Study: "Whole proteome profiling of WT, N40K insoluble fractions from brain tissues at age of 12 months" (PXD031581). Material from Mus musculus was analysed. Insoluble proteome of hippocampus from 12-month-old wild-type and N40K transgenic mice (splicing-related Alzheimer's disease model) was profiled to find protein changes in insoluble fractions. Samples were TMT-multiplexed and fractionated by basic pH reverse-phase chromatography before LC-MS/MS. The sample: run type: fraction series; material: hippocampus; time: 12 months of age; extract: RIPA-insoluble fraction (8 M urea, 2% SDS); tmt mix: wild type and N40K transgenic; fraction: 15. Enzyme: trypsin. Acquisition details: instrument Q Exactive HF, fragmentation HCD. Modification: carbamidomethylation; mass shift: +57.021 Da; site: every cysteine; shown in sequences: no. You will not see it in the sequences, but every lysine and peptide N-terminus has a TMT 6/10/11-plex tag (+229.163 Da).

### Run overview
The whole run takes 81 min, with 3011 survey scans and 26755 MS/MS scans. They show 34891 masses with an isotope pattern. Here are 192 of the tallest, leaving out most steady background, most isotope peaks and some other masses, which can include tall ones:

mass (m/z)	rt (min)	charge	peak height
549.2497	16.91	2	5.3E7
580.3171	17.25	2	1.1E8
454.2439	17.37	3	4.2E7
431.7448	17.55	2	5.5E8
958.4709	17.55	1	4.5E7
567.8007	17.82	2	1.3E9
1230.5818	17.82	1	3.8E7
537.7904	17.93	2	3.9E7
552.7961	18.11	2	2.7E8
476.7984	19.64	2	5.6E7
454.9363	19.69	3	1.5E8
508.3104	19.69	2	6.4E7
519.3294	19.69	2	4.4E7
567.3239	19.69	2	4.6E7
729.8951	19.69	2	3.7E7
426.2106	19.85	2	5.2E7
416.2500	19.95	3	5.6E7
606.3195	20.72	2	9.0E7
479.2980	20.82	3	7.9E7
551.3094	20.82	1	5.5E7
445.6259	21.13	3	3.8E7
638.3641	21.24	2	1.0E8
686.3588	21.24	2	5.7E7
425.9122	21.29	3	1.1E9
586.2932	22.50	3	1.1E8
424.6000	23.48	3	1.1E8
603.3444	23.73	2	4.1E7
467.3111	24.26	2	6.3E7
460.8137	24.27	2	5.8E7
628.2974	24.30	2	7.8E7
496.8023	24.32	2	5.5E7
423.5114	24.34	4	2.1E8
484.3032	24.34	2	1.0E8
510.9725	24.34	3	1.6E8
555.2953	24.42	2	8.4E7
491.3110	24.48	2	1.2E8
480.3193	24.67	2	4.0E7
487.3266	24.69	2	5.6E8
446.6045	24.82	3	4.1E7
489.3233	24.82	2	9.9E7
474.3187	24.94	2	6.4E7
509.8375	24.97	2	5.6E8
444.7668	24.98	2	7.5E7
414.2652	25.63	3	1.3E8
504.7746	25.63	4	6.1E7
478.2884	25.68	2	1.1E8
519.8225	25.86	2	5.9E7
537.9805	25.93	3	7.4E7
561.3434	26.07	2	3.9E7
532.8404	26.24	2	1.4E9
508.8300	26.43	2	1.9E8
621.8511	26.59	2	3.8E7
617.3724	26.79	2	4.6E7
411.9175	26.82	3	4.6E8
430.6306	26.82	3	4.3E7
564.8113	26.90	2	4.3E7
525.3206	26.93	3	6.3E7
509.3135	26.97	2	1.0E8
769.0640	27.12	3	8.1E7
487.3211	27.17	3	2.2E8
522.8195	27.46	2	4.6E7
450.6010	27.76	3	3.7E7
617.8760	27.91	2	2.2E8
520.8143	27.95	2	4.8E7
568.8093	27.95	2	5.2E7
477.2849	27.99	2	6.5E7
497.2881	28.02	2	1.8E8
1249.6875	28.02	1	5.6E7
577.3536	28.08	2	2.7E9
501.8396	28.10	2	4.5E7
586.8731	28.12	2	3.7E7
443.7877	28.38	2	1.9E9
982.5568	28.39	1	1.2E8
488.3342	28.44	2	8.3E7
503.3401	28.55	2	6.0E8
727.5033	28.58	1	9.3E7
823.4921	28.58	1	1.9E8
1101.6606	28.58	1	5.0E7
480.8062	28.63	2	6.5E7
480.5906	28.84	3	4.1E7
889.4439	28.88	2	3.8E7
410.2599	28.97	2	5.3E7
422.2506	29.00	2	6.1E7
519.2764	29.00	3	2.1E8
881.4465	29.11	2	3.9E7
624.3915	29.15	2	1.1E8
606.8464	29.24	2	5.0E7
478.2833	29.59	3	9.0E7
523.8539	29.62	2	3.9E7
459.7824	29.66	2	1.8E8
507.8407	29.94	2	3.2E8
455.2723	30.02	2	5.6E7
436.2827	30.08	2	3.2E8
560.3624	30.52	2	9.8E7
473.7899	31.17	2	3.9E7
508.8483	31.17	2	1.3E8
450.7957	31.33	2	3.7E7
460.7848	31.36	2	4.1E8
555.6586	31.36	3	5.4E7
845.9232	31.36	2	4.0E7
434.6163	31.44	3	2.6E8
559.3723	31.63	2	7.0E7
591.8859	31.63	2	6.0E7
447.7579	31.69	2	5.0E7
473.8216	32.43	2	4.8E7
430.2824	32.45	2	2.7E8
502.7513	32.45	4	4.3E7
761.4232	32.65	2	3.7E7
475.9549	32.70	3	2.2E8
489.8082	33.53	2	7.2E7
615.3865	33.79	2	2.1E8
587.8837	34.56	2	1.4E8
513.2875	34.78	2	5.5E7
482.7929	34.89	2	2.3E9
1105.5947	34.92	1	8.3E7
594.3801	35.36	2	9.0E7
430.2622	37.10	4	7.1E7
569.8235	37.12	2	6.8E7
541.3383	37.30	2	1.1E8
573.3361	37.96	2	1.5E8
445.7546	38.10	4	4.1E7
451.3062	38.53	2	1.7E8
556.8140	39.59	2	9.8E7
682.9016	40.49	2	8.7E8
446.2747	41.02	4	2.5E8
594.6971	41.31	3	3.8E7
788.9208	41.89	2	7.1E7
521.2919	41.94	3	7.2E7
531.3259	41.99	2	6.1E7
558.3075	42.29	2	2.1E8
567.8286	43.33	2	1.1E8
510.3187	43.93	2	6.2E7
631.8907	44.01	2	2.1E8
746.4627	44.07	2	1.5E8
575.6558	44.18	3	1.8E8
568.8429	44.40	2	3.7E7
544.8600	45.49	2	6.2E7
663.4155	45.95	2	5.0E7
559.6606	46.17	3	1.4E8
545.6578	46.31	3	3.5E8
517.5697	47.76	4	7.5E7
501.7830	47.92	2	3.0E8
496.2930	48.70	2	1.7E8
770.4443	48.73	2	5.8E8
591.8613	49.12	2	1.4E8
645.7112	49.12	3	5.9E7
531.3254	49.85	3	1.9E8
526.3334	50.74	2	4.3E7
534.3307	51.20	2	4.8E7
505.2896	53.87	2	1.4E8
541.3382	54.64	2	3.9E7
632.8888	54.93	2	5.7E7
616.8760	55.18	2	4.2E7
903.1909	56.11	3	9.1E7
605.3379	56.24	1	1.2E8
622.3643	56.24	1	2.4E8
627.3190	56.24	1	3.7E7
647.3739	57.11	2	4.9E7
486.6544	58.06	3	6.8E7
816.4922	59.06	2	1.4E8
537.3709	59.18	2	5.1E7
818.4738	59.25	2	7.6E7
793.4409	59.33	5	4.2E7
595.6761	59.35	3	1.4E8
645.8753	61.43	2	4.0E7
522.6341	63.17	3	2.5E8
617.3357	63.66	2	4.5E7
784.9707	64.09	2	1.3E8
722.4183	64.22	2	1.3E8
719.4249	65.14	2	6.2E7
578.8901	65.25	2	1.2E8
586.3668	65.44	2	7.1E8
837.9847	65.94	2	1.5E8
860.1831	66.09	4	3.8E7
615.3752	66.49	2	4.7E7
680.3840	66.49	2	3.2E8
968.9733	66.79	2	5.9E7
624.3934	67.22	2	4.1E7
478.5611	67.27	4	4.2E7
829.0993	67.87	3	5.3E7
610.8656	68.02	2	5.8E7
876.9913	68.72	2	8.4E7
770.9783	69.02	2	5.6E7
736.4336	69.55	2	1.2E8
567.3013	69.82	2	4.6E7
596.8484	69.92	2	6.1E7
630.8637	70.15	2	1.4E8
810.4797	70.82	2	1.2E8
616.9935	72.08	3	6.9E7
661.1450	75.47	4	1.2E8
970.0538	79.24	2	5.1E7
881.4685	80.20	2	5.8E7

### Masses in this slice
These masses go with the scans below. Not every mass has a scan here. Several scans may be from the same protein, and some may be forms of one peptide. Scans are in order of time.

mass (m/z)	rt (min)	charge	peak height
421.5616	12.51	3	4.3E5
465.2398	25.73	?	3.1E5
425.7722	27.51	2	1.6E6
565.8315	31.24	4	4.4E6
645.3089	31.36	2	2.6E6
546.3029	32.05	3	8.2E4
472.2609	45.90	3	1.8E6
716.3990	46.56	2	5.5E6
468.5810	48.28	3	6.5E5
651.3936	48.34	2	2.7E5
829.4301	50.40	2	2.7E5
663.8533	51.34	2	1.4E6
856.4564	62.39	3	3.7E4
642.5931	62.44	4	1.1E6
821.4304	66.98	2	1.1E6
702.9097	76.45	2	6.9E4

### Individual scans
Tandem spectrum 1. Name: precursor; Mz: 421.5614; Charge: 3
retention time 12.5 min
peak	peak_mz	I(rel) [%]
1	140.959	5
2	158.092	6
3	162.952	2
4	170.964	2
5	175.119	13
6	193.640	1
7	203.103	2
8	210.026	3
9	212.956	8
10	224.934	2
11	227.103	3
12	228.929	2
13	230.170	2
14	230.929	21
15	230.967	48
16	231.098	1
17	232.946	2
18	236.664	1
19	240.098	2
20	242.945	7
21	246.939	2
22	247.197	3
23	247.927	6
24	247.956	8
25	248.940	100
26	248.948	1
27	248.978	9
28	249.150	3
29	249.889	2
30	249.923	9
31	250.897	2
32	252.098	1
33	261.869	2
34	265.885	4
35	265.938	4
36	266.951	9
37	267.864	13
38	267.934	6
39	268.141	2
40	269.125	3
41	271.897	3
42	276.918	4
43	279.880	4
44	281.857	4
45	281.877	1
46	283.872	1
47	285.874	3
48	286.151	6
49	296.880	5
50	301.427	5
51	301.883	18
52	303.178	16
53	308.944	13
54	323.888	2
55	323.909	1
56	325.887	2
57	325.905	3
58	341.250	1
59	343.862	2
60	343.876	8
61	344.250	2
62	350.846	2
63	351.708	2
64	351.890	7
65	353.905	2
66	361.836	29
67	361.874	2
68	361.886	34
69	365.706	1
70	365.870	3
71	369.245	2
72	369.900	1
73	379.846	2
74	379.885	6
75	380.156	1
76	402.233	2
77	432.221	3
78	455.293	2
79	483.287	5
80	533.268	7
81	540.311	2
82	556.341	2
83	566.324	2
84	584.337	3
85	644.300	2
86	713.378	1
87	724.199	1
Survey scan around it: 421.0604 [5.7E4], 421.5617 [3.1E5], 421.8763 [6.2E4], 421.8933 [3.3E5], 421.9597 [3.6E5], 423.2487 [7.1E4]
Proposed sequence: RNTETEQR
Reliability: 0.90
Competing matches: nothing close
Labelled peaks: {"303.178": "y2", "175.119": "y1", "533.268": "y4", "286.151": "y2-NH3", "158.092": "y1-NH3", "483.287": "b2-NH3", "432.221": "y3", "584.337": "b3-NH3", "644.300": "y5-H2O", "230.170": "whole tag", "365.706": "b4^2", "713.378": "b4-NH3", "193.640": "b1^2"}

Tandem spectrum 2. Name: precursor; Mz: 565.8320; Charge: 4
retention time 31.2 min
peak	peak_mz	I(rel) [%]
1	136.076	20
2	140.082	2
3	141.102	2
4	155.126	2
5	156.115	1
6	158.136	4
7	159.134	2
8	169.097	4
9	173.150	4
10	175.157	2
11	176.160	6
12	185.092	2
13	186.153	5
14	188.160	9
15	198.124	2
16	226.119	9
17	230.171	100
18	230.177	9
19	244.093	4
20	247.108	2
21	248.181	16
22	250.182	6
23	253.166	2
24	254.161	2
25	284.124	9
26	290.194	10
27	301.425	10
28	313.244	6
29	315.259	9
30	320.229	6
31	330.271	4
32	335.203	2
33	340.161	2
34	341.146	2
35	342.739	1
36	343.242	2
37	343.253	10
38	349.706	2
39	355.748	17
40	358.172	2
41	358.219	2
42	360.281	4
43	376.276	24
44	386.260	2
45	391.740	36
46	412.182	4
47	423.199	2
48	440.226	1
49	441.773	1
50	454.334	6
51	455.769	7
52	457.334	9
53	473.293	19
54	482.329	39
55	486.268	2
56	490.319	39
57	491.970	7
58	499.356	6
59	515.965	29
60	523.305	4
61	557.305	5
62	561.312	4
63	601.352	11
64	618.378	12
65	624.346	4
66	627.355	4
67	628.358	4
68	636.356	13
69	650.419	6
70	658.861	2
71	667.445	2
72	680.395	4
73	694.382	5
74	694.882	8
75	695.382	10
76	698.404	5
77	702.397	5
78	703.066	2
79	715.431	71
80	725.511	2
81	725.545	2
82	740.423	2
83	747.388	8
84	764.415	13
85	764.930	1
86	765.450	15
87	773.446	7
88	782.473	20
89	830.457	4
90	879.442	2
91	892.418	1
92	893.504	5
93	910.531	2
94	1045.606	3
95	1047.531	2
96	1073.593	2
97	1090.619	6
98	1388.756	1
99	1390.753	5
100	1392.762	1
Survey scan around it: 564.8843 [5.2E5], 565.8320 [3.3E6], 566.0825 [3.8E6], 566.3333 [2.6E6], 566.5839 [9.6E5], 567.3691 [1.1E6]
Proposed sequence: IRPADQYKDPQNK
Reliability: 0.99
Competing matches: nothing close
Labelled peaks: {"230.171": "whole tag", "715.431": "y4", "482.329": "b2-NH3", "490.319": "y2", "391.740": "b5^2", "515.965": "b9^3", "376.276": "y1", "136.076": "imm Y", "782.473": "b5", "473.293": "y2-NH3", "765.450": "b5-NH3", "764.415": "internal DQYK", "636.356": "internal YKD", "618.378": "y3", "601.352": "y3-NH3", "343.253": "b1", "290.194": "b3-NH3^2", "284.124": "internal PAD", "226.119": "internal PQ", "315.259": "a1", "773.446": "b9^2", "455.769": "b6^2", "650.419": "b4-NH3", "499.356": "b2", "250.182": "b2^2", "893.504": "b6-NH3", "698.404": "y4-NH3", "244.093": "internal DQ", "830.457": "y5", "412.182": "internal PADQ", "169.097": "internal PA", "1045.606": "a7", "1073.593": "b7", "910.531": "b6", "349.706": "y4-NH3^2", "340.161": "internal PQN", "198.124": "internal PQ-CO", "141.102": "internal PA-CO", "341.146": "internal DPQ", "667.445": "b4", "358.219": "y4^2", "254.161": "internal RP", "440.226": "internal RPAD", "764.930": "b9-NH3^2"}

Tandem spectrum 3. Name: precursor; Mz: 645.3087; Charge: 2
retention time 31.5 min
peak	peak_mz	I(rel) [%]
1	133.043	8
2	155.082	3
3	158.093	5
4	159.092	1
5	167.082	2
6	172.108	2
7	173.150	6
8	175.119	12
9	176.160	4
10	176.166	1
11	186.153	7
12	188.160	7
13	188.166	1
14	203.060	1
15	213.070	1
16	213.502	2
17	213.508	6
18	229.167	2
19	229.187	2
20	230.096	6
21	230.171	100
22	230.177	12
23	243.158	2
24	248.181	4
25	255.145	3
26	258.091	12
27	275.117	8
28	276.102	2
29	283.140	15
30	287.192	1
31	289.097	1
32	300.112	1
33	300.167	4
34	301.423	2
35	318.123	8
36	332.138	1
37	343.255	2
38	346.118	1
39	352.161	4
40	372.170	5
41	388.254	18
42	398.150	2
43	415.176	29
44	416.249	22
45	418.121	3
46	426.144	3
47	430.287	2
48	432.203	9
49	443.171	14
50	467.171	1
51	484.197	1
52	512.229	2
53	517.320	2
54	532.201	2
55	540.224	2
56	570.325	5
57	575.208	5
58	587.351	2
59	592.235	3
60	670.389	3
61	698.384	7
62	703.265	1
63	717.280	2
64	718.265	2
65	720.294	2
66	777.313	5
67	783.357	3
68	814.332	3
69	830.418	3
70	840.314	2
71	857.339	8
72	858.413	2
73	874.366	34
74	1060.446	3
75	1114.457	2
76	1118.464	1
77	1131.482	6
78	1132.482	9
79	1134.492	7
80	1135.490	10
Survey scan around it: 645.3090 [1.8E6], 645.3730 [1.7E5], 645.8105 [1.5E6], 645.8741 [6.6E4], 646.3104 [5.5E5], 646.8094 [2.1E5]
Proposed sequence: WPGQCPCR
Reliability: 0.99
Competing matches: nothing close
Labelled peaks: {"230.171": "whole tag", "874.366": "y7", "415.176": "y3-NH3", "416.249": "b1", "388.254": "a1", "283.140": "internal PGQ", "443.171": "internal PGQC", "175.119": "y1", "432.203": "y3", "857.339": "y7-NH3", "318.123": "y2-NH3", "133.043": "imm C(cam)", "698.384": "b4", "777.313": "y6", "158.093": "y1-NH3", "575.208": "y4-NH3", "570.325": "b3", "670.389": "a4", "418.121": "internal CPC", "592.235": "y4", "830.418": "a5", "858.413": "b5", "720.294": "y5", "540.224": "internal PGQCP", "346.118": "internal GQC", "703.265": "y5-NH3", "159.092": "imm W"}

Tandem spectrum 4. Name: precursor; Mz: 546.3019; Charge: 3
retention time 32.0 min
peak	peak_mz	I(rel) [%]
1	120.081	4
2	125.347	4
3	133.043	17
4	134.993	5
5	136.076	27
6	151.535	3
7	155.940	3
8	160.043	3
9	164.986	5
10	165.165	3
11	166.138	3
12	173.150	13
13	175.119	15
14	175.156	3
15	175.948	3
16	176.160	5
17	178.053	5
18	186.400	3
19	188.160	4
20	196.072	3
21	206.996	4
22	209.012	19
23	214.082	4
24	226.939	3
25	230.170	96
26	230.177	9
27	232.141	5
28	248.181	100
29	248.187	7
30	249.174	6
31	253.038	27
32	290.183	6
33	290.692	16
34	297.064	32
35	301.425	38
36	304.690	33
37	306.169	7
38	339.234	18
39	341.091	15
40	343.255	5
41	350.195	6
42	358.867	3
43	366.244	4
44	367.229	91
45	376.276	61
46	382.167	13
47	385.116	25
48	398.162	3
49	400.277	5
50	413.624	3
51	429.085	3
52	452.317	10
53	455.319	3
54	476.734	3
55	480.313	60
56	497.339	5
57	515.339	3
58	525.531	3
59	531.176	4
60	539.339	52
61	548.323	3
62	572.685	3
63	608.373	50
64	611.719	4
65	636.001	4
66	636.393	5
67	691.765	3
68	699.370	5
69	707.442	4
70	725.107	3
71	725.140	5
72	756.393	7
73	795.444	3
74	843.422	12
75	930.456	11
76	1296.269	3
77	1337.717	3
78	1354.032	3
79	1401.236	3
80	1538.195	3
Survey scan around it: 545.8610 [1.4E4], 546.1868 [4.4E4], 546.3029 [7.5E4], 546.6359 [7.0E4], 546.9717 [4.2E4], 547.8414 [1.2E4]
Proposed sequence: HLQVSSGCYK
Reliability: 0.99
Competing matches: nothing close
Labelled peaks: {"230.170": "whole tag", "367.229": "b1", "376.276": "y1", "480.313": "b2", "539.339": "y2", "608.373": "b3", "304.690": "b3^2", "136.076": "imm Y", "339.234": "a1", "133.043": "imm C(cam)", "843.422": "y5", "930.456": "y6", "452.317": "a2", "756.393": "y4", "699.370": "y3", "707.442": "b4"}

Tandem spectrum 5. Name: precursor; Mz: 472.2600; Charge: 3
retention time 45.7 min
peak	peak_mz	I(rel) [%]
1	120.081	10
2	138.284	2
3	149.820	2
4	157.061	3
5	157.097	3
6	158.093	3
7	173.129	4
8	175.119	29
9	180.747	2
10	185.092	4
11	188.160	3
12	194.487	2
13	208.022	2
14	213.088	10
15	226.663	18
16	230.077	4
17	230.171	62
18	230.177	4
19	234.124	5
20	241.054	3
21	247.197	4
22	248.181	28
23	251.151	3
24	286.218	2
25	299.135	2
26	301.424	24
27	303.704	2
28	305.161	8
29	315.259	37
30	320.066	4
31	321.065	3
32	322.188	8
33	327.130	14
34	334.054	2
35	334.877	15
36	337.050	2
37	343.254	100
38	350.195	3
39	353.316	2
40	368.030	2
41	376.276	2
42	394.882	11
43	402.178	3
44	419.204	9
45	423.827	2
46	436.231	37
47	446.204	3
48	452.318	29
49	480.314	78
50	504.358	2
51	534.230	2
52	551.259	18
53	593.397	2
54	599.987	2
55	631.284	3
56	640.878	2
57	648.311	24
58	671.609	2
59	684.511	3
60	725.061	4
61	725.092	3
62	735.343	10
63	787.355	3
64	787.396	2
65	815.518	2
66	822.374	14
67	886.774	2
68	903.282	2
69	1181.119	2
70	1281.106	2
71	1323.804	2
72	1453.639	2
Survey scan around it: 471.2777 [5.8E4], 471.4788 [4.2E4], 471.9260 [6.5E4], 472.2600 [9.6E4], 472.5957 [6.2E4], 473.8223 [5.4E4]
Proposed sequence: LHLSSPDNFR
Reliability: 0.99
Competing matches: nothing close
Labelled peaks: {"343.254": "b1", "480.314": "b2", "230.171": "whole tag", "436.231": "y3", "315.259": "a1", "452.318": "a2", "175.119": "y1", "648.311": "y5", "551.259": "y4", "327.130": "internal PDN", "822.374": "y7", "213.088": "internal PD", "120.081": "imm F", "735.343": "y6", "419.204": "y3-NH3", "305.161": "y2-NH3", "322.188": "y2", "185.092": "internal SP", "230.077": "internal DN", "631.284": "y5-NH3", "158.093": "y1-NH3", "157.097": "internal SP-CO", "251.151": "internal HL", "534.230": "y4-NH3", "593.397": "b3"}

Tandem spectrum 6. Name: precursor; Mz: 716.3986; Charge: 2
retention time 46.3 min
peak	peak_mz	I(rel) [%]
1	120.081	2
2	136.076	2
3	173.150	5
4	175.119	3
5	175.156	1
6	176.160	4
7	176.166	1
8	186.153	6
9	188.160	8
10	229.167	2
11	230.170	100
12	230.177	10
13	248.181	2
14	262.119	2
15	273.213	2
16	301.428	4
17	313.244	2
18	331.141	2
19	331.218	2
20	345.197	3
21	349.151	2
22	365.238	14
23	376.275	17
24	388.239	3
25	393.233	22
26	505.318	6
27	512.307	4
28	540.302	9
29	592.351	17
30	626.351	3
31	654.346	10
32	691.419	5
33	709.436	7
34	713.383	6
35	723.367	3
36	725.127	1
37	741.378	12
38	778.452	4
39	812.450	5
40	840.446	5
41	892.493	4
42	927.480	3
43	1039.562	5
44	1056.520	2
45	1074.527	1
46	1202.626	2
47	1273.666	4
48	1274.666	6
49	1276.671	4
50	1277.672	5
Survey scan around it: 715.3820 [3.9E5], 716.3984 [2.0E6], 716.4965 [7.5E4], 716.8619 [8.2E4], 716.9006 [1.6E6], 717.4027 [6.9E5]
Proposed sequence: YFNSVSEK
Reliability: 0.99
Competing matches: nothing close
Labelled peaks: {"230.170": "whole tag", "393.233": "b1", "592.351": "y3", "376.275": "y1", "365.238": "a1", "741.378": "b4", "654.346": "b3", "540.302": "b2", "713.383": "a4", "505.318": "y2", "691.419": "y4", "812.450": "a5", "840.446": "b5", "1039.562": "y7", "512.307": "a2", "892.493": "y6", "778.452": "y5", "927.480": "b6", "626.351": "a3", "723.367": "b4-H2O", "262.119": "internal FN", "1056.520": "b7", "120.081": "imm F", "349.151": "internal FNS", "136.076": "imm Y", "331.141": "internal FNS-H2O"}

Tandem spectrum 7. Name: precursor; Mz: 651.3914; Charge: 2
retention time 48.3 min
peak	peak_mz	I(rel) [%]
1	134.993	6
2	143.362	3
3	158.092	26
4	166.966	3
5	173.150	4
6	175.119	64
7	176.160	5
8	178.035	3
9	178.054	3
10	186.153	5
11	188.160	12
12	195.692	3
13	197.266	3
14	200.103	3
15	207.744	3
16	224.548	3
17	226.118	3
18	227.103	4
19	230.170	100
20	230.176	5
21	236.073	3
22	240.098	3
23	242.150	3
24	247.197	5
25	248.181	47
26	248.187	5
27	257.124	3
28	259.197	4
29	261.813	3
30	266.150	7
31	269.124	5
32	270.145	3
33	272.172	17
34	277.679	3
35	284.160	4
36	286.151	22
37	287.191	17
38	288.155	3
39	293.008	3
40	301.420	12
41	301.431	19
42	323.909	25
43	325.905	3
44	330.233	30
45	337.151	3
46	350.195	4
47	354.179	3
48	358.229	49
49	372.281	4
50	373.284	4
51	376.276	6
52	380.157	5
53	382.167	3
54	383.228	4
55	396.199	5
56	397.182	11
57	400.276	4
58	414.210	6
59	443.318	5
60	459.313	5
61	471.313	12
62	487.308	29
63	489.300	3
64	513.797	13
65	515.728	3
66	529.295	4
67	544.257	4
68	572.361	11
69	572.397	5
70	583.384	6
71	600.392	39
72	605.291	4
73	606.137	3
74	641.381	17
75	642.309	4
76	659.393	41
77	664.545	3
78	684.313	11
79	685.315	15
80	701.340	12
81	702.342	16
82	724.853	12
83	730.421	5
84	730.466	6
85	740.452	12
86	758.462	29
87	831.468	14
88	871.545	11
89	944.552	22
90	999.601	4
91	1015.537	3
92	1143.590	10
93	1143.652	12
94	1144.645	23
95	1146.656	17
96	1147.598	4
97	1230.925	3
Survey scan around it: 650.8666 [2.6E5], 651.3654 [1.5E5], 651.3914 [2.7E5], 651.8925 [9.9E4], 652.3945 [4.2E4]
Proposed sequence: QITSVLQQR
Reliability: 0.99
Competing matches: nothing close
Labelled peaks: {"230.170": "whole tag", "175.119": "y1", "358.229": "b1", "659.393": "b4", "330.233": "a1", "758.462": "b5", "158.092": "y1-NH3", "944.552": "y8", "286.151": "y2-NH3", "641.381": "b4-H2O", "831.468": "y7", "740.452": "b5-H2O", "471.313": "b2", "871.545": "b6", "572.361": "b3", "414.210": "y3-NH3", "730.466": "a5", "443.318": "a2", "730.421": "y6", "999.601": "b7", "288.155": "internal TSV", "270.145": "internal TSV-H2O"}

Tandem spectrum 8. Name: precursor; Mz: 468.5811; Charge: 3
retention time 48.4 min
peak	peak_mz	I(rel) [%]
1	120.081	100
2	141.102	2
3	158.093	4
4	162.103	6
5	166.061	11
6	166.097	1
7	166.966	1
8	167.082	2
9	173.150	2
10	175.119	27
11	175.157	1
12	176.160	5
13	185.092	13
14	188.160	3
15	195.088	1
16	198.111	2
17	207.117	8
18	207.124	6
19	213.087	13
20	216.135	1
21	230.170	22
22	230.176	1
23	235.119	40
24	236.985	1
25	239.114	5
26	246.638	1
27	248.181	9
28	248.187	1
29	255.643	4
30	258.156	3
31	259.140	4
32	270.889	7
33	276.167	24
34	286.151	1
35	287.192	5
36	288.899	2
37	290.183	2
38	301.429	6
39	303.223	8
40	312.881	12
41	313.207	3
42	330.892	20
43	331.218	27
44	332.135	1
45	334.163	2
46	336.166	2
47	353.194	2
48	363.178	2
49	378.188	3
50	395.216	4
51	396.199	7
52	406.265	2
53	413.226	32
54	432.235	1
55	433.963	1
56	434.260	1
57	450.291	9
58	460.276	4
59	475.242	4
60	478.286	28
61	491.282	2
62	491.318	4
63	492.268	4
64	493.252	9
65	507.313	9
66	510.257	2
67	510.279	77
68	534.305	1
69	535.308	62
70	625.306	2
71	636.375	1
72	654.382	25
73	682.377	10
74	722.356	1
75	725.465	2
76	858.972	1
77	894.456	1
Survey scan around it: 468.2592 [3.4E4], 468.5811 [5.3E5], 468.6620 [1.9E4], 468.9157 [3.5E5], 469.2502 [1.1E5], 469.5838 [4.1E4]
Proposed sequence: TFGFPDPHTR
Reliability: 0.99
Competing matches: nothing close
Labelled peaks: {"120.081": "imm F", "510.279": "y4", "535.308": "b3", "235.119": "internal PH", "413.226": "y3", "478.286": "b2", "331.218": "b1", "175.119": "y1", "654.382": "a4", "276.167": "y2", "230.170": "whole tag", "185.092": "internal PD-CO", "213.087": "internal PD", "682.377": "b4", "507.313": "a3", "493.252": "y4-NH3", "450.291": "a2", "303.223": "a1", "207.117": "y3^2", "396.199": "y3-NH3", "207.124": "internal PH-CO", "239.114": "internal HT", "259.140": "y2-NH3", "255.643": "y4^2", "158.093": "y1-NH3", "395.216": "y3-H2O", "460.276": "b2-H2O", "492.268": "y4-H2O", "258.156": "y2-H2O", "198.111": "y3-H2O^2", "625.306": "y5", "336.166": "internal PHT", "246.638": "y4-H2O^2", "722.356": "y6", "894.456": "b6"}

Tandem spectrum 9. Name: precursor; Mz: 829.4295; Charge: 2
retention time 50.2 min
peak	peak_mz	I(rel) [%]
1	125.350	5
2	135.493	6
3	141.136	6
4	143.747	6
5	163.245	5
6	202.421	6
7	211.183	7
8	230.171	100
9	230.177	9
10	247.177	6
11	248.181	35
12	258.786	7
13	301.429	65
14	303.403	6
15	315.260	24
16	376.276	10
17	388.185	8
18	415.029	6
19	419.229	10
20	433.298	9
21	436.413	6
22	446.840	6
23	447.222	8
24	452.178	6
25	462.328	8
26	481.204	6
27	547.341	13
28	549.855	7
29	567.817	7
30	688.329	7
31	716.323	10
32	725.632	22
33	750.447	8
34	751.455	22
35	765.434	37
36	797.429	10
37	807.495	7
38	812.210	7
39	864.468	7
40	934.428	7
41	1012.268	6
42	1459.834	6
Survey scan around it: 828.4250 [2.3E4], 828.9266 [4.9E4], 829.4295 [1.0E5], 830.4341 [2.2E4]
Proposed sequence: GCM(ox)GEAFLNGK
Reliability: 0.90
Competing matches: nothing close
Labelled peaks: {"230.171": "whole tag", "547.341": "y3", "376.276": "y1", "419.229": "a2", "716.323": "b5-CH4SO", "797.429": "prec-CH4SO^2", "433.298": "y2", "447.222": "b2", "807.495": "y5", "934.428": "b7-CH4SO"}

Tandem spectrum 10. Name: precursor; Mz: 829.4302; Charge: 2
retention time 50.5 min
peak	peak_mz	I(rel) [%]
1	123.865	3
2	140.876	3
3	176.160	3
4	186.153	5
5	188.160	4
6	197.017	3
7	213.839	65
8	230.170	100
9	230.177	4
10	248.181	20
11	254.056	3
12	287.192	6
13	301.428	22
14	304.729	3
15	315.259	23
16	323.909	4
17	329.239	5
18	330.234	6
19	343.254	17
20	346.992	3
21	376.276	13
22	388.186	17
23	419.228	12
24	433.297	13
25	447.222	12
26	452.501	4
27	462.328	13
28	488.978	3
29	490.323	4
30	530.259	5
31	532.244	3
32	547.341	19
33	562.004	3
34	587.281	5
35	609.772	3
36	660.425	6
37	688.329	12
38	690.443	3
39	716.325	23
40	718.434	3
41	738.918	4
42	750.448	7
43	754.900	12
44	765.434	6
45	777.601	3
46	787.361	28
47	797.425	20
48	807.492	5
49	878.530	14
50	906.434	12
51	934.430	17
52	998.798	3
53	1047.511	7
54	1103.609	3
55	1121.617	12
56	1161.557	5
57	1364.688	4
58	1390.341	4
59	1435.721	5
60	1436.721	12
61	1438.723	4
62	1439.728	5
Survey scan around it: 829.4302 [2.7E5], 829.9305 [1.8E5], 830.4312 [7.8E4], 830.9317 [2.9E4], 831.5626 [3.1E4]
Same precursor as scan 9 and at about the same time. Shared peaks include that scan's b2, y1, y2, y3 and y5.
Proposed sequence: GCM(ox)GEAFLNGK
Reliability: 0.90
Competing matches: nothing close
Labelled peaks: {"230.170": "whole tag", "787.361": "b6-CH4SO", "716.325": "b5-CH4SO", "797.425": "prec-CH4SO^2", "547.341": "y3", "934.430": "b7-CH4SO", "878.530": "y6", "376.276": "y1", "433.297": "y2", "419.228": "a2", "447.222": "b2", "1047.511": "b8-CH4SO", "287.192": "b1", "660.425": "y4", "530.259": "b3-CH4SO", "807.492": "y5", "587.281": "b4-CH4SO", "1161.557": "b9-CH4SO"}

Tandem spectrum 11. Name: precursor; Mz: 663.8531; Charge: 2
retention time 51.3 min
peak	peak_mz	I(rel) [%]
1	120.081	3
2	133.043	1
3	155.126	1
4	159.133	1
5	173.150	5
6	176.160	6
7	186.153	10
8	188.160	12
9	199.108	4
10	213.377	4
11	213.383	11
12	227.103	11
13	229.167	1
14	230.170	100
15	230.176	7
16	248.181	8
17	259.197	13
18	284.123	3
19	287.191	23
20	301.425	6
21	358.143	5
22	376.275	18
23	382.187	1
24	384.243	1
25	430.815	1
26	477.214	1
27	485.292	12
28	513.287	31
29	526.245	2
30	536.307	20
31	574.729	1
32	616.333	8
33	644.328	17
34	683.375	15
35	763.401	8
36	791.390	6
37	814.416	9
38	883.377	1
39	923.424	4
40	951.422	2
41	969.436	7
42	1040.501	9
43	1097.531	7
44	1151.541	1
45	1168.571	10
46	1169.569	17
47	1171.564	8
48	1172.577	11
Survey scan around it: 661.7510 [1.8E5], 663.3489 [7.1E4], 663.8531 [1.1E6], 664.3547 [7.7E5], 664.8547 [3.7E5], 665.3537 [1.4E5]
Proposed sequence: GPEMFCK
Reliability: 0.99
Competing matches: nothing close
Labelled peaks: {"230.170": "whole tag", "513.287": "b3", "287.191": "b1", "536.307": "y2", "376.275": "y1", "644.328": "b4", "683.375": "y3", "259.197": "a1", "485.292": "a3", "1040.501": "y6", "814.416": "y4", "616.333": "a4", "763.401": "a5", "791.390": "b5", "358.143": "internal PEM", "120.081": "imm F", "951.422": "b6", "384.243": "b2", "133.043": "imm C(cam)"}

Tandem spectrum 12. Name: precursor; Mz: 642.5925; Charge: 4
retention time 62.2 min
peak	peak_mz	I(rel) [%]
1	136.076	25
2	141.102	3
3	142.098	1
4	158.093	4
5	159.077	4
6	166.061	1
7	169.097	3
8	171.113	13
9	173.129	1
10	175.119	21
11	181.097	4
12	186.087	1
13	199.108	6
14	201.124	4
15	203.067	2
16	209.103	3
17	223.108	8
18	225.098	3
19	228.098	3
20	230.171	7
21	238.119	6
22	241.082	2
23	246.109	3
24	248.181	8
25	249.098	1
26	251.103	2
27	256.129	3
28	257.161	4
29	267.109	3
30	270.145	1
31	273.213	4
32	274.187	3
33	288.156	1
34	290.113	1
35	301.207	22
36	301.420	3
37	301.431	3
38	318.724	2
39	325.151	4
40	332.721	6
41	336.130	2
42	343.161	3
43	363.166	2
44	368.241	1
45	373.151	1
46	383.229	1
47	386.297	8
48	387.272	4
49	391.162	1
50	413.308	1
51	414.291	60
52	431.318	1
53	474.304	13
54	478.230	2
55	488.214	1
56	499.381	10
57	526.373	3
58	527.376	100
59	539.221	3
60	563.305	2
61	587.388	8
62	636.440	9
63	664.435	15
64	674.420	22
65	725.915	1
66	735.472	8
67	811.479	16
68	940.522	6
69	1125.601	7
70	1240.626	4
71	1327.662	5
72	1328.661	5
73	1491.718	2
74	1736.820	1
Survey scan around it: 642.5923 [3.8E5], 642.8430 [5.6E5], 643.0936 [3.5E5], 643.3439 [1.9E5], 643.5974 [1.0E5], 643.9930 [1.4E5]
Proposed sequence: ALLHAPTGSYSDGQEHSISLVR
Reliability: 0.99
Competing matches: nothing close
Labelled peaks: {"527.376": "b3", "414.291": "b2", "136.076": "imm Y", "674.420": "y6", "301.207": "b1", "175.119": "y1", "811.479": "y7", "664.435": "b4", "474.304": "y4", "171.113": "internal PT-CO", "499.381": "a3", "636.440": "a4", "223.108": "internal SY-CO", "735.472": "b5", "386.297": "a2", "587.388": "y5", "230.171": "whole tag", "1125.601": "y10", "940.522": "y8", "238.119": "internal PTG-H2O", "199.108": "internal PT", "332.721": "b4^2", "1328.661": "y12 isotope", "1327.662": "y12", "181.097": "internal PT-H2O", "387.272": "y3", "257.161": "y2-NH3", "273.213": "a1", "1240.626": "y11", "159.077": "internal TG", "158.093": "y1-NH3", "201.124": "internal SI", "274.187": "y2", "141.102": "internal AP-CO", "343.161": "internal PTGS", "225.098": "internal HS", "246.109": "internal TGS", "228.098": "internal TGS-H2O", "169.097": "internal AP", "256.129": "internal PTG", "267.109": "internal EH", "209.103": "internal HA", "563.305": "y10^2", "251.103": "internal SY", "203.067": "internal SD", "270.145": "internal APT", "186.087": "internal GQ", "288.156": "internal SIS", "173.129": "internal SI-CO", "249.098": "internal EH-H2O", "368.241": "b5^2"}

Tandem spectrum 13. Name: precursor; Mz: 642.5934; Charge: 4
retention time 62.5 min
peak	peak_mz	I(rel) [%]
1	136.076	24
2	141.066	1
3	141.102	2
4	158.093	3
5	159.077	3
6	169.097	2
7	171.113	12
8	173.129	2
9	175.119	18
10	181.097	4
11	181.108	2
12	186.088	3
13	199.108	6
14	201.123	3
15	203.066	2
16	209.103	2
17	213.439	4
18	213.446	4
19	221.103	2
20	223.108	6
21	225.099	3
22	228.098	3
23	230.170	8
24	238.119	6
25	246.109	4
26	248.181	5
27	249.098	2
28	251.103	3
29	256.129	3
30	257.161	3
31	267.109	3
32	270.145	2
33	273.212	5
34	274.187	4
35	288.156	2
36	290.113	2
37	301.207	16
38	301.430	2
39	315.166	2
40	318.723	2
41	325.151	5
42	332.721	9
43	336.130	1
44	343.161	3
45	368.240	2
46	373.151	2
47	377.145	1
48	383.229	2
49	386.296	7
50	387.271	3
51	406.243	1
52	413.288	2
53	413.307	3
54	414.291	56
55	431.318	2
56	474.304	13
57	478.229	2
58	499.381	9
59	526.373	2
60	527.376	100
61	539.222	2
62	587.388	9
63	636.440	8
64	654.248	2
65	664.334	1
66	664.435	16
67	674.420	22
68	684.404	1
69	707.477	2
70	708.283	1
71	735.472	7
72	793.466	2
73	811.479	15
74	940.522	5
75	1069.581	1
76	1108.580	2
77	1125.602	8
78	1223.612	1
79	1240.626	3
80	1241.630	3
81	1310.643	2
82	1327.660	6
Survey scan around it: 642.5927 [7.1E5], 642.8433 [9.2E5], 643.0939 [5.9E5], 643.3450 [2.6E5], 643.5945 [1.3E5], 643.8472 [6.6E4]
Same precursor as scan 12 and at about the same time. Recurring here: that scan's y4, y5, y6, y7, y8, y10, y11 and y12.
Proposed sequence: ALLHAPTGSYSDGQEHSISLVR
Reliability: 0.99
Competing matches: nothing close
Labelled peaks: {"527.376": "b3", "414.291": "b2", "136.076": "imm Y", "674.420": "y6", "175.119": "y1", "301.207": "b1", "664.435": "b4", "811.479": "y7", "474.304": "y4", "171.113": "internal PT-CO", "499.381": "a3", "587.388": "y5", "332.721": "b4^2", "230.170": "whole tag", "636.440": "a4", "1125.602": "y10", "735.472": "b5", "386.296": "a2", "223.108": "internal SY-CO", "199.108": "internal PT", "238.119": "internal PTG-H2O", "1327.660": "y12", "940.522": "y8", "273.212": "a1", "246.109": "internal TGS", "274.187": "y2", "181.097": "internal PT-H2O", "228.098": "internal TGS-H2O", "159.077": "internal TG", "251.103": "internal SY", "343.161": "internal PTGS", "256.129": "internal PTG", "387.271": "y3", "257.161": "y2-NH3", "186.088": "internal GQ", "1241.630": "y11 isotope", "225.099": "internal HS", "1240.626": "y11", "158.093": "y1-NH3", "201.123": "internal SI", "267.109": "internal EH", "141.102": "internal AP-CO", "169.097": "internal AP", "1108.580": "y10-NH3", "707.477": "a5", "203.066": "internal SD", "270.145": "internal APT", "368.240": "b5^2", "793.466": "y7-H2O", "1310.643": "y12-NH3", "173.129": "internal SI-CO", "209.103": "internal HA", "288.156": "internal SIS", "181.108": "internal HA-CO", "249.098": "internal EH-H2O", "1223.612": "y11-NH3", "406.243": "y7^2", "664.334": "y12^2", "141.066": "internal TG-H2O"}

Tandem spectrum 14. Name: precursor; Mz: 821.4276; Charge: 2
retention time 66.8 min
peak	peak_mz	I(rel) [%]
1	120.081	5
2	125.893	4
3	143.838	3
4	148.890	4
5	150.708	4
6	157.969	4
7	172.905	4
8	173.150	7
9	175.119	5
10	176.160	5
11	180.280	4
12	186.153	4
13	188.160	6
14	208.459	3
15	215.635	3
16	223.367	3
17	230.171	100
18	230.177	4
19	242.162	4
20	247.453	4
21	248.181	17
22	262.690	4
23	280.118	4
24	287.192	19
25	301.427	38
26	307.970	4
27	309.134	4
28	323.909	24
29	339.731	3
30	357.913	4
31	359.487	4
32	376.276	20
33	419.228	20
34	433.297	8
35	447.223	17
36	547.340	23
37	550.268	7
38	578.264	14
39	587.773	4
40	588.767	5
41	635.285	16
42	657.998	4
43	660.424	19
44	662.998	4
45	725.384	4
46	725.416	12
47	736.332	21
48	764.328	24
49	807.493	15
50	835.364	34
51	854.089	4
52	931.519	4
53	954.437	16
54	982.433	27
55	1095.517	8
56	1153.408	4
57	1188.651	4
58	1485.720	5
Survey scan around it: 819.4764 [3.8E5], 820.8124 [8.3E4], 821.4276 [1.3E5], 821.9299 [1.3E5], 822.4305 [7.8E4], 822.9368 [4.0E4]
Against scan 9, this peptide measures about 16.00 Da lighter. The peaks in common include scan 9's b2, y1, y2, y3 and y5.
Proposed sequence: GCMGEAFLNGK
Reliability: 0.99
Competing matches: nothing close
Labelled peaks: {"230.171": "whole tag", "835.364": "b6", "982.433": "b7", "764.328": "b5", "547.340": "y3", "736.332": "a5", "419.228": "a2", "376.276": "y1", "287.192": "b1", "660.424": "y4", "447.223": "b2", "635.285": "b4", "954.437": "a7", "807.493": "y5", "578.264": "b3", "1095.517": "b8", "433.297": "y2", "550.268": "a3", "120.081": "imm F"}

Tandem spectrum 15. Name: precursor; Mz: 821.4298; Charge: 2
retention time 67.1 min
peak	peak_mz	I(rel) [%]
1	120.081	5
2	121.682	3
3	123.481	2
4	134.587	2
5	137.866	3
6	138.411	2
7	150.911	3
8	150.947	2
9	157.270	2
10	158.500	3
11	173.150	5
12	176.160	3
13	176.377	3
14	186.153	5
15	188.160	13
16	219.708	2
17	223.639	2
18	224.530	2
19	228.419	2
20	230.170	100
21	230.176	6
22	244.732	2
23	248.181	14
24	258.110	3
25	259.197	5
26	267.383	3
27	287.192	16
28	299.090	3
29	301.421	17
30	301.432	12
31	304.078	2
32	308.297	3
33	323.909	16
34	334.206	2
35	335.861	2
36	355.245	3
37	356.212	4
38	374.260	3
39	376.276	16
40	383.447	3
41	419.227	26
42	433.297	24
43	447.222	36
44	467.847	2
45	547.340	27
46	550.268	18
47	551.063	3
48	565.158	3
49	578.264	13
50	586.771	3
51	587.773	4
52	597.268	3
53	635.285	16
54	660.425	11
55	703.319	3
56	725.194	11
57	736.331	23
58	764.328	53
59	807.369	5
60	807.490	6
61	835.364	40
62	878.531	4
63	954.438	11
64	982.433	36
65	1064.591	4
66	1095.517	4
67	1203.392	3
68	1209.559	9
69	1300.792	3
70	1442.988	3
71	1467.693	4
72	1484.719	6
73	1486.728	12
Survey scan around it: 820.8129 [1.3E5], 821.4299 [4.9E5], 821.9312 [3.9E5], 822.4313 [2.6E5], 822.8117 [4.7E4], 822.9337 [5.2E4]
The same precursor as scan 14 and at about the same time. The peaks in common include that scan's b6, b7, b8, y1, y2, y3, y4 and y5.
Proposed sequence: GCMGEAFLNGK
Reliability: 0.99
Competing matches: nothing close
Labelled peaks: {"230.170": "whole tag", "764.328": "b5", "835.364": "b6", "447.222": "b2", "982.433": "b7", "547.340": "y3", "419.227": "a2", "433.297": "y2", "736.331": "a5", "550.268": "a3", "376.276": "y1", "287.192": "b1", "635.285": "b4", "578.264": "b3", "660.425": "y4", "954.438": "a7", "1209.559": "b9", "807.490": "y5", "807.369": "a6", "120.081": "imm F", "259.197": "a1", "1064.591": "y8", "1095.517": "b8", "878.531": "y6", "258.110": "internal GEA"}

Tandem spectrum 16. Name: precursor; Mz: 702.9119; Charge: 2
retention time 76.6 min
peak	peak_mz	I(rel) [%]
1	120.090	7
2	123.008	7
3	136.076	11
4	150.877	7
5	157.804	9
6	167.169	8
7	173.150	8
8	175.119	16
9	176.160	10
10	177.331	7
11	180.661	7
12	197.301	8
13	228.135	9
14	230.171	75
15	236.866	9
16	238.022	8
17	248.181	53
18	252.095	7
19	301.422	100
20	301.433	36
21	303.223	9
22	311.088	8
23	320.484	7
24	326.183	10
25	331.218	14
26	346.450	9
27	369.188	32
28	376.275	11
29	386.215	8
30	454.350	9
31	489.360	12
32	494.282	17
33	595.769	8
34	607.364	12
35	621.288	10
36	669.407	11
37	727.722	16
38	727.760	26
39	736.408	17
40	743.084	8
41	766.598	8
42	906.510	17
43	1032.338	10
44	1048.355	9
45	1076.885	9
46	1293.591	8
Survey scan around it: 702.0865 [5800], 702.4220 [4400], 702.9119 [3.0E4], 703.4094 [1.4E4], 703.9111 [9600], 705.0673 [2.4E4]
Proposed sequence: TYIELGLPGGR
Reliability: 0.90
Competing matches: nothing close
Labelled peaks: {"230.171": "whole tag", "369.188": "y4-NH3", "736.408": "b4", "494.282": "b2", "906.510": "b6", "175.119": "y1", "331.218": "b1", "607.364": "b3", "136.076": "imm Y", "669.407": "y7", "303.223": "a1", "386.215": "y4"}

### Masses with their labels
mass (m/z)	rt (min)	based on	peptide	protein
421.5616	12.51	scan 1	RNTETEQR	Myo6
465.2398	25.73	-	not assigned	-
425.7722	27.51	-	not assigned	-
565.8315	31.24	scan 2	IRPADQYKDPQNK	Myo6
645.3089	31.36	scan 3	WPGQCPCR	Lama1
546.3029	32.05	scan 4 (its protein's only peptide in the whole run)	HLQVSSGCYK	Eml5 (rests on one peptide)
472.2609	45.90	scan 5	LHLSSPDNFR	Myo6
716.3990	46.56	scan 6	YFNSVSEK	Lama1
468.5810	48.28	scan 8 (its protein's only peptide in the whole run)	TFGFPDPHTR	Hapln3 (rests on one peptide)
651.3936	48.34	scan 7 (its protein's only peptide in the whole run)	QITSVLQQR	Nostrin (rests on one peptide)
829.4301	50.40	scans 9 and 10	GCM(ox)GEAFLNGK	Lama1
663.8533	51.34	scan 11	GPEMFCK	Lama1
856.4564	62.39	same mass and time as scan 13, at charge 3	ALLHAPTGSYSDGQEHSISLVR	Lama1
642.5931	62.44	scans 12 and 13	ALLHAPTGSYSDGQEHSISLVR	Lama1
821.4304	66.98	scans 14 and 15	GCMGEAFLNGK	Lama1
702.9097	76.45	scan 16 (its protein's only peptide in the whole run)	TYIELGLPGGR	Fam135a (rests on one peptide)

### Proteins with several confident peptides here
- Scans 1, 2 and 5: 3 peptides of Unconventional myosin-VI (Myo6, Q64331). These scans cover residues 263-272, 1099-1106 and 1153-1165 of its 1262 residues.
- Scans 3, 6, 9, 10, 11, 12, 13, 14 and 15: 5 peptides of Laminin subunit alpha-1 (Lama1, P19137). These scans cover residues 52-58, 430-437, 1303-1310, 2277-2287 and 2575-2596 of its 3083 residues.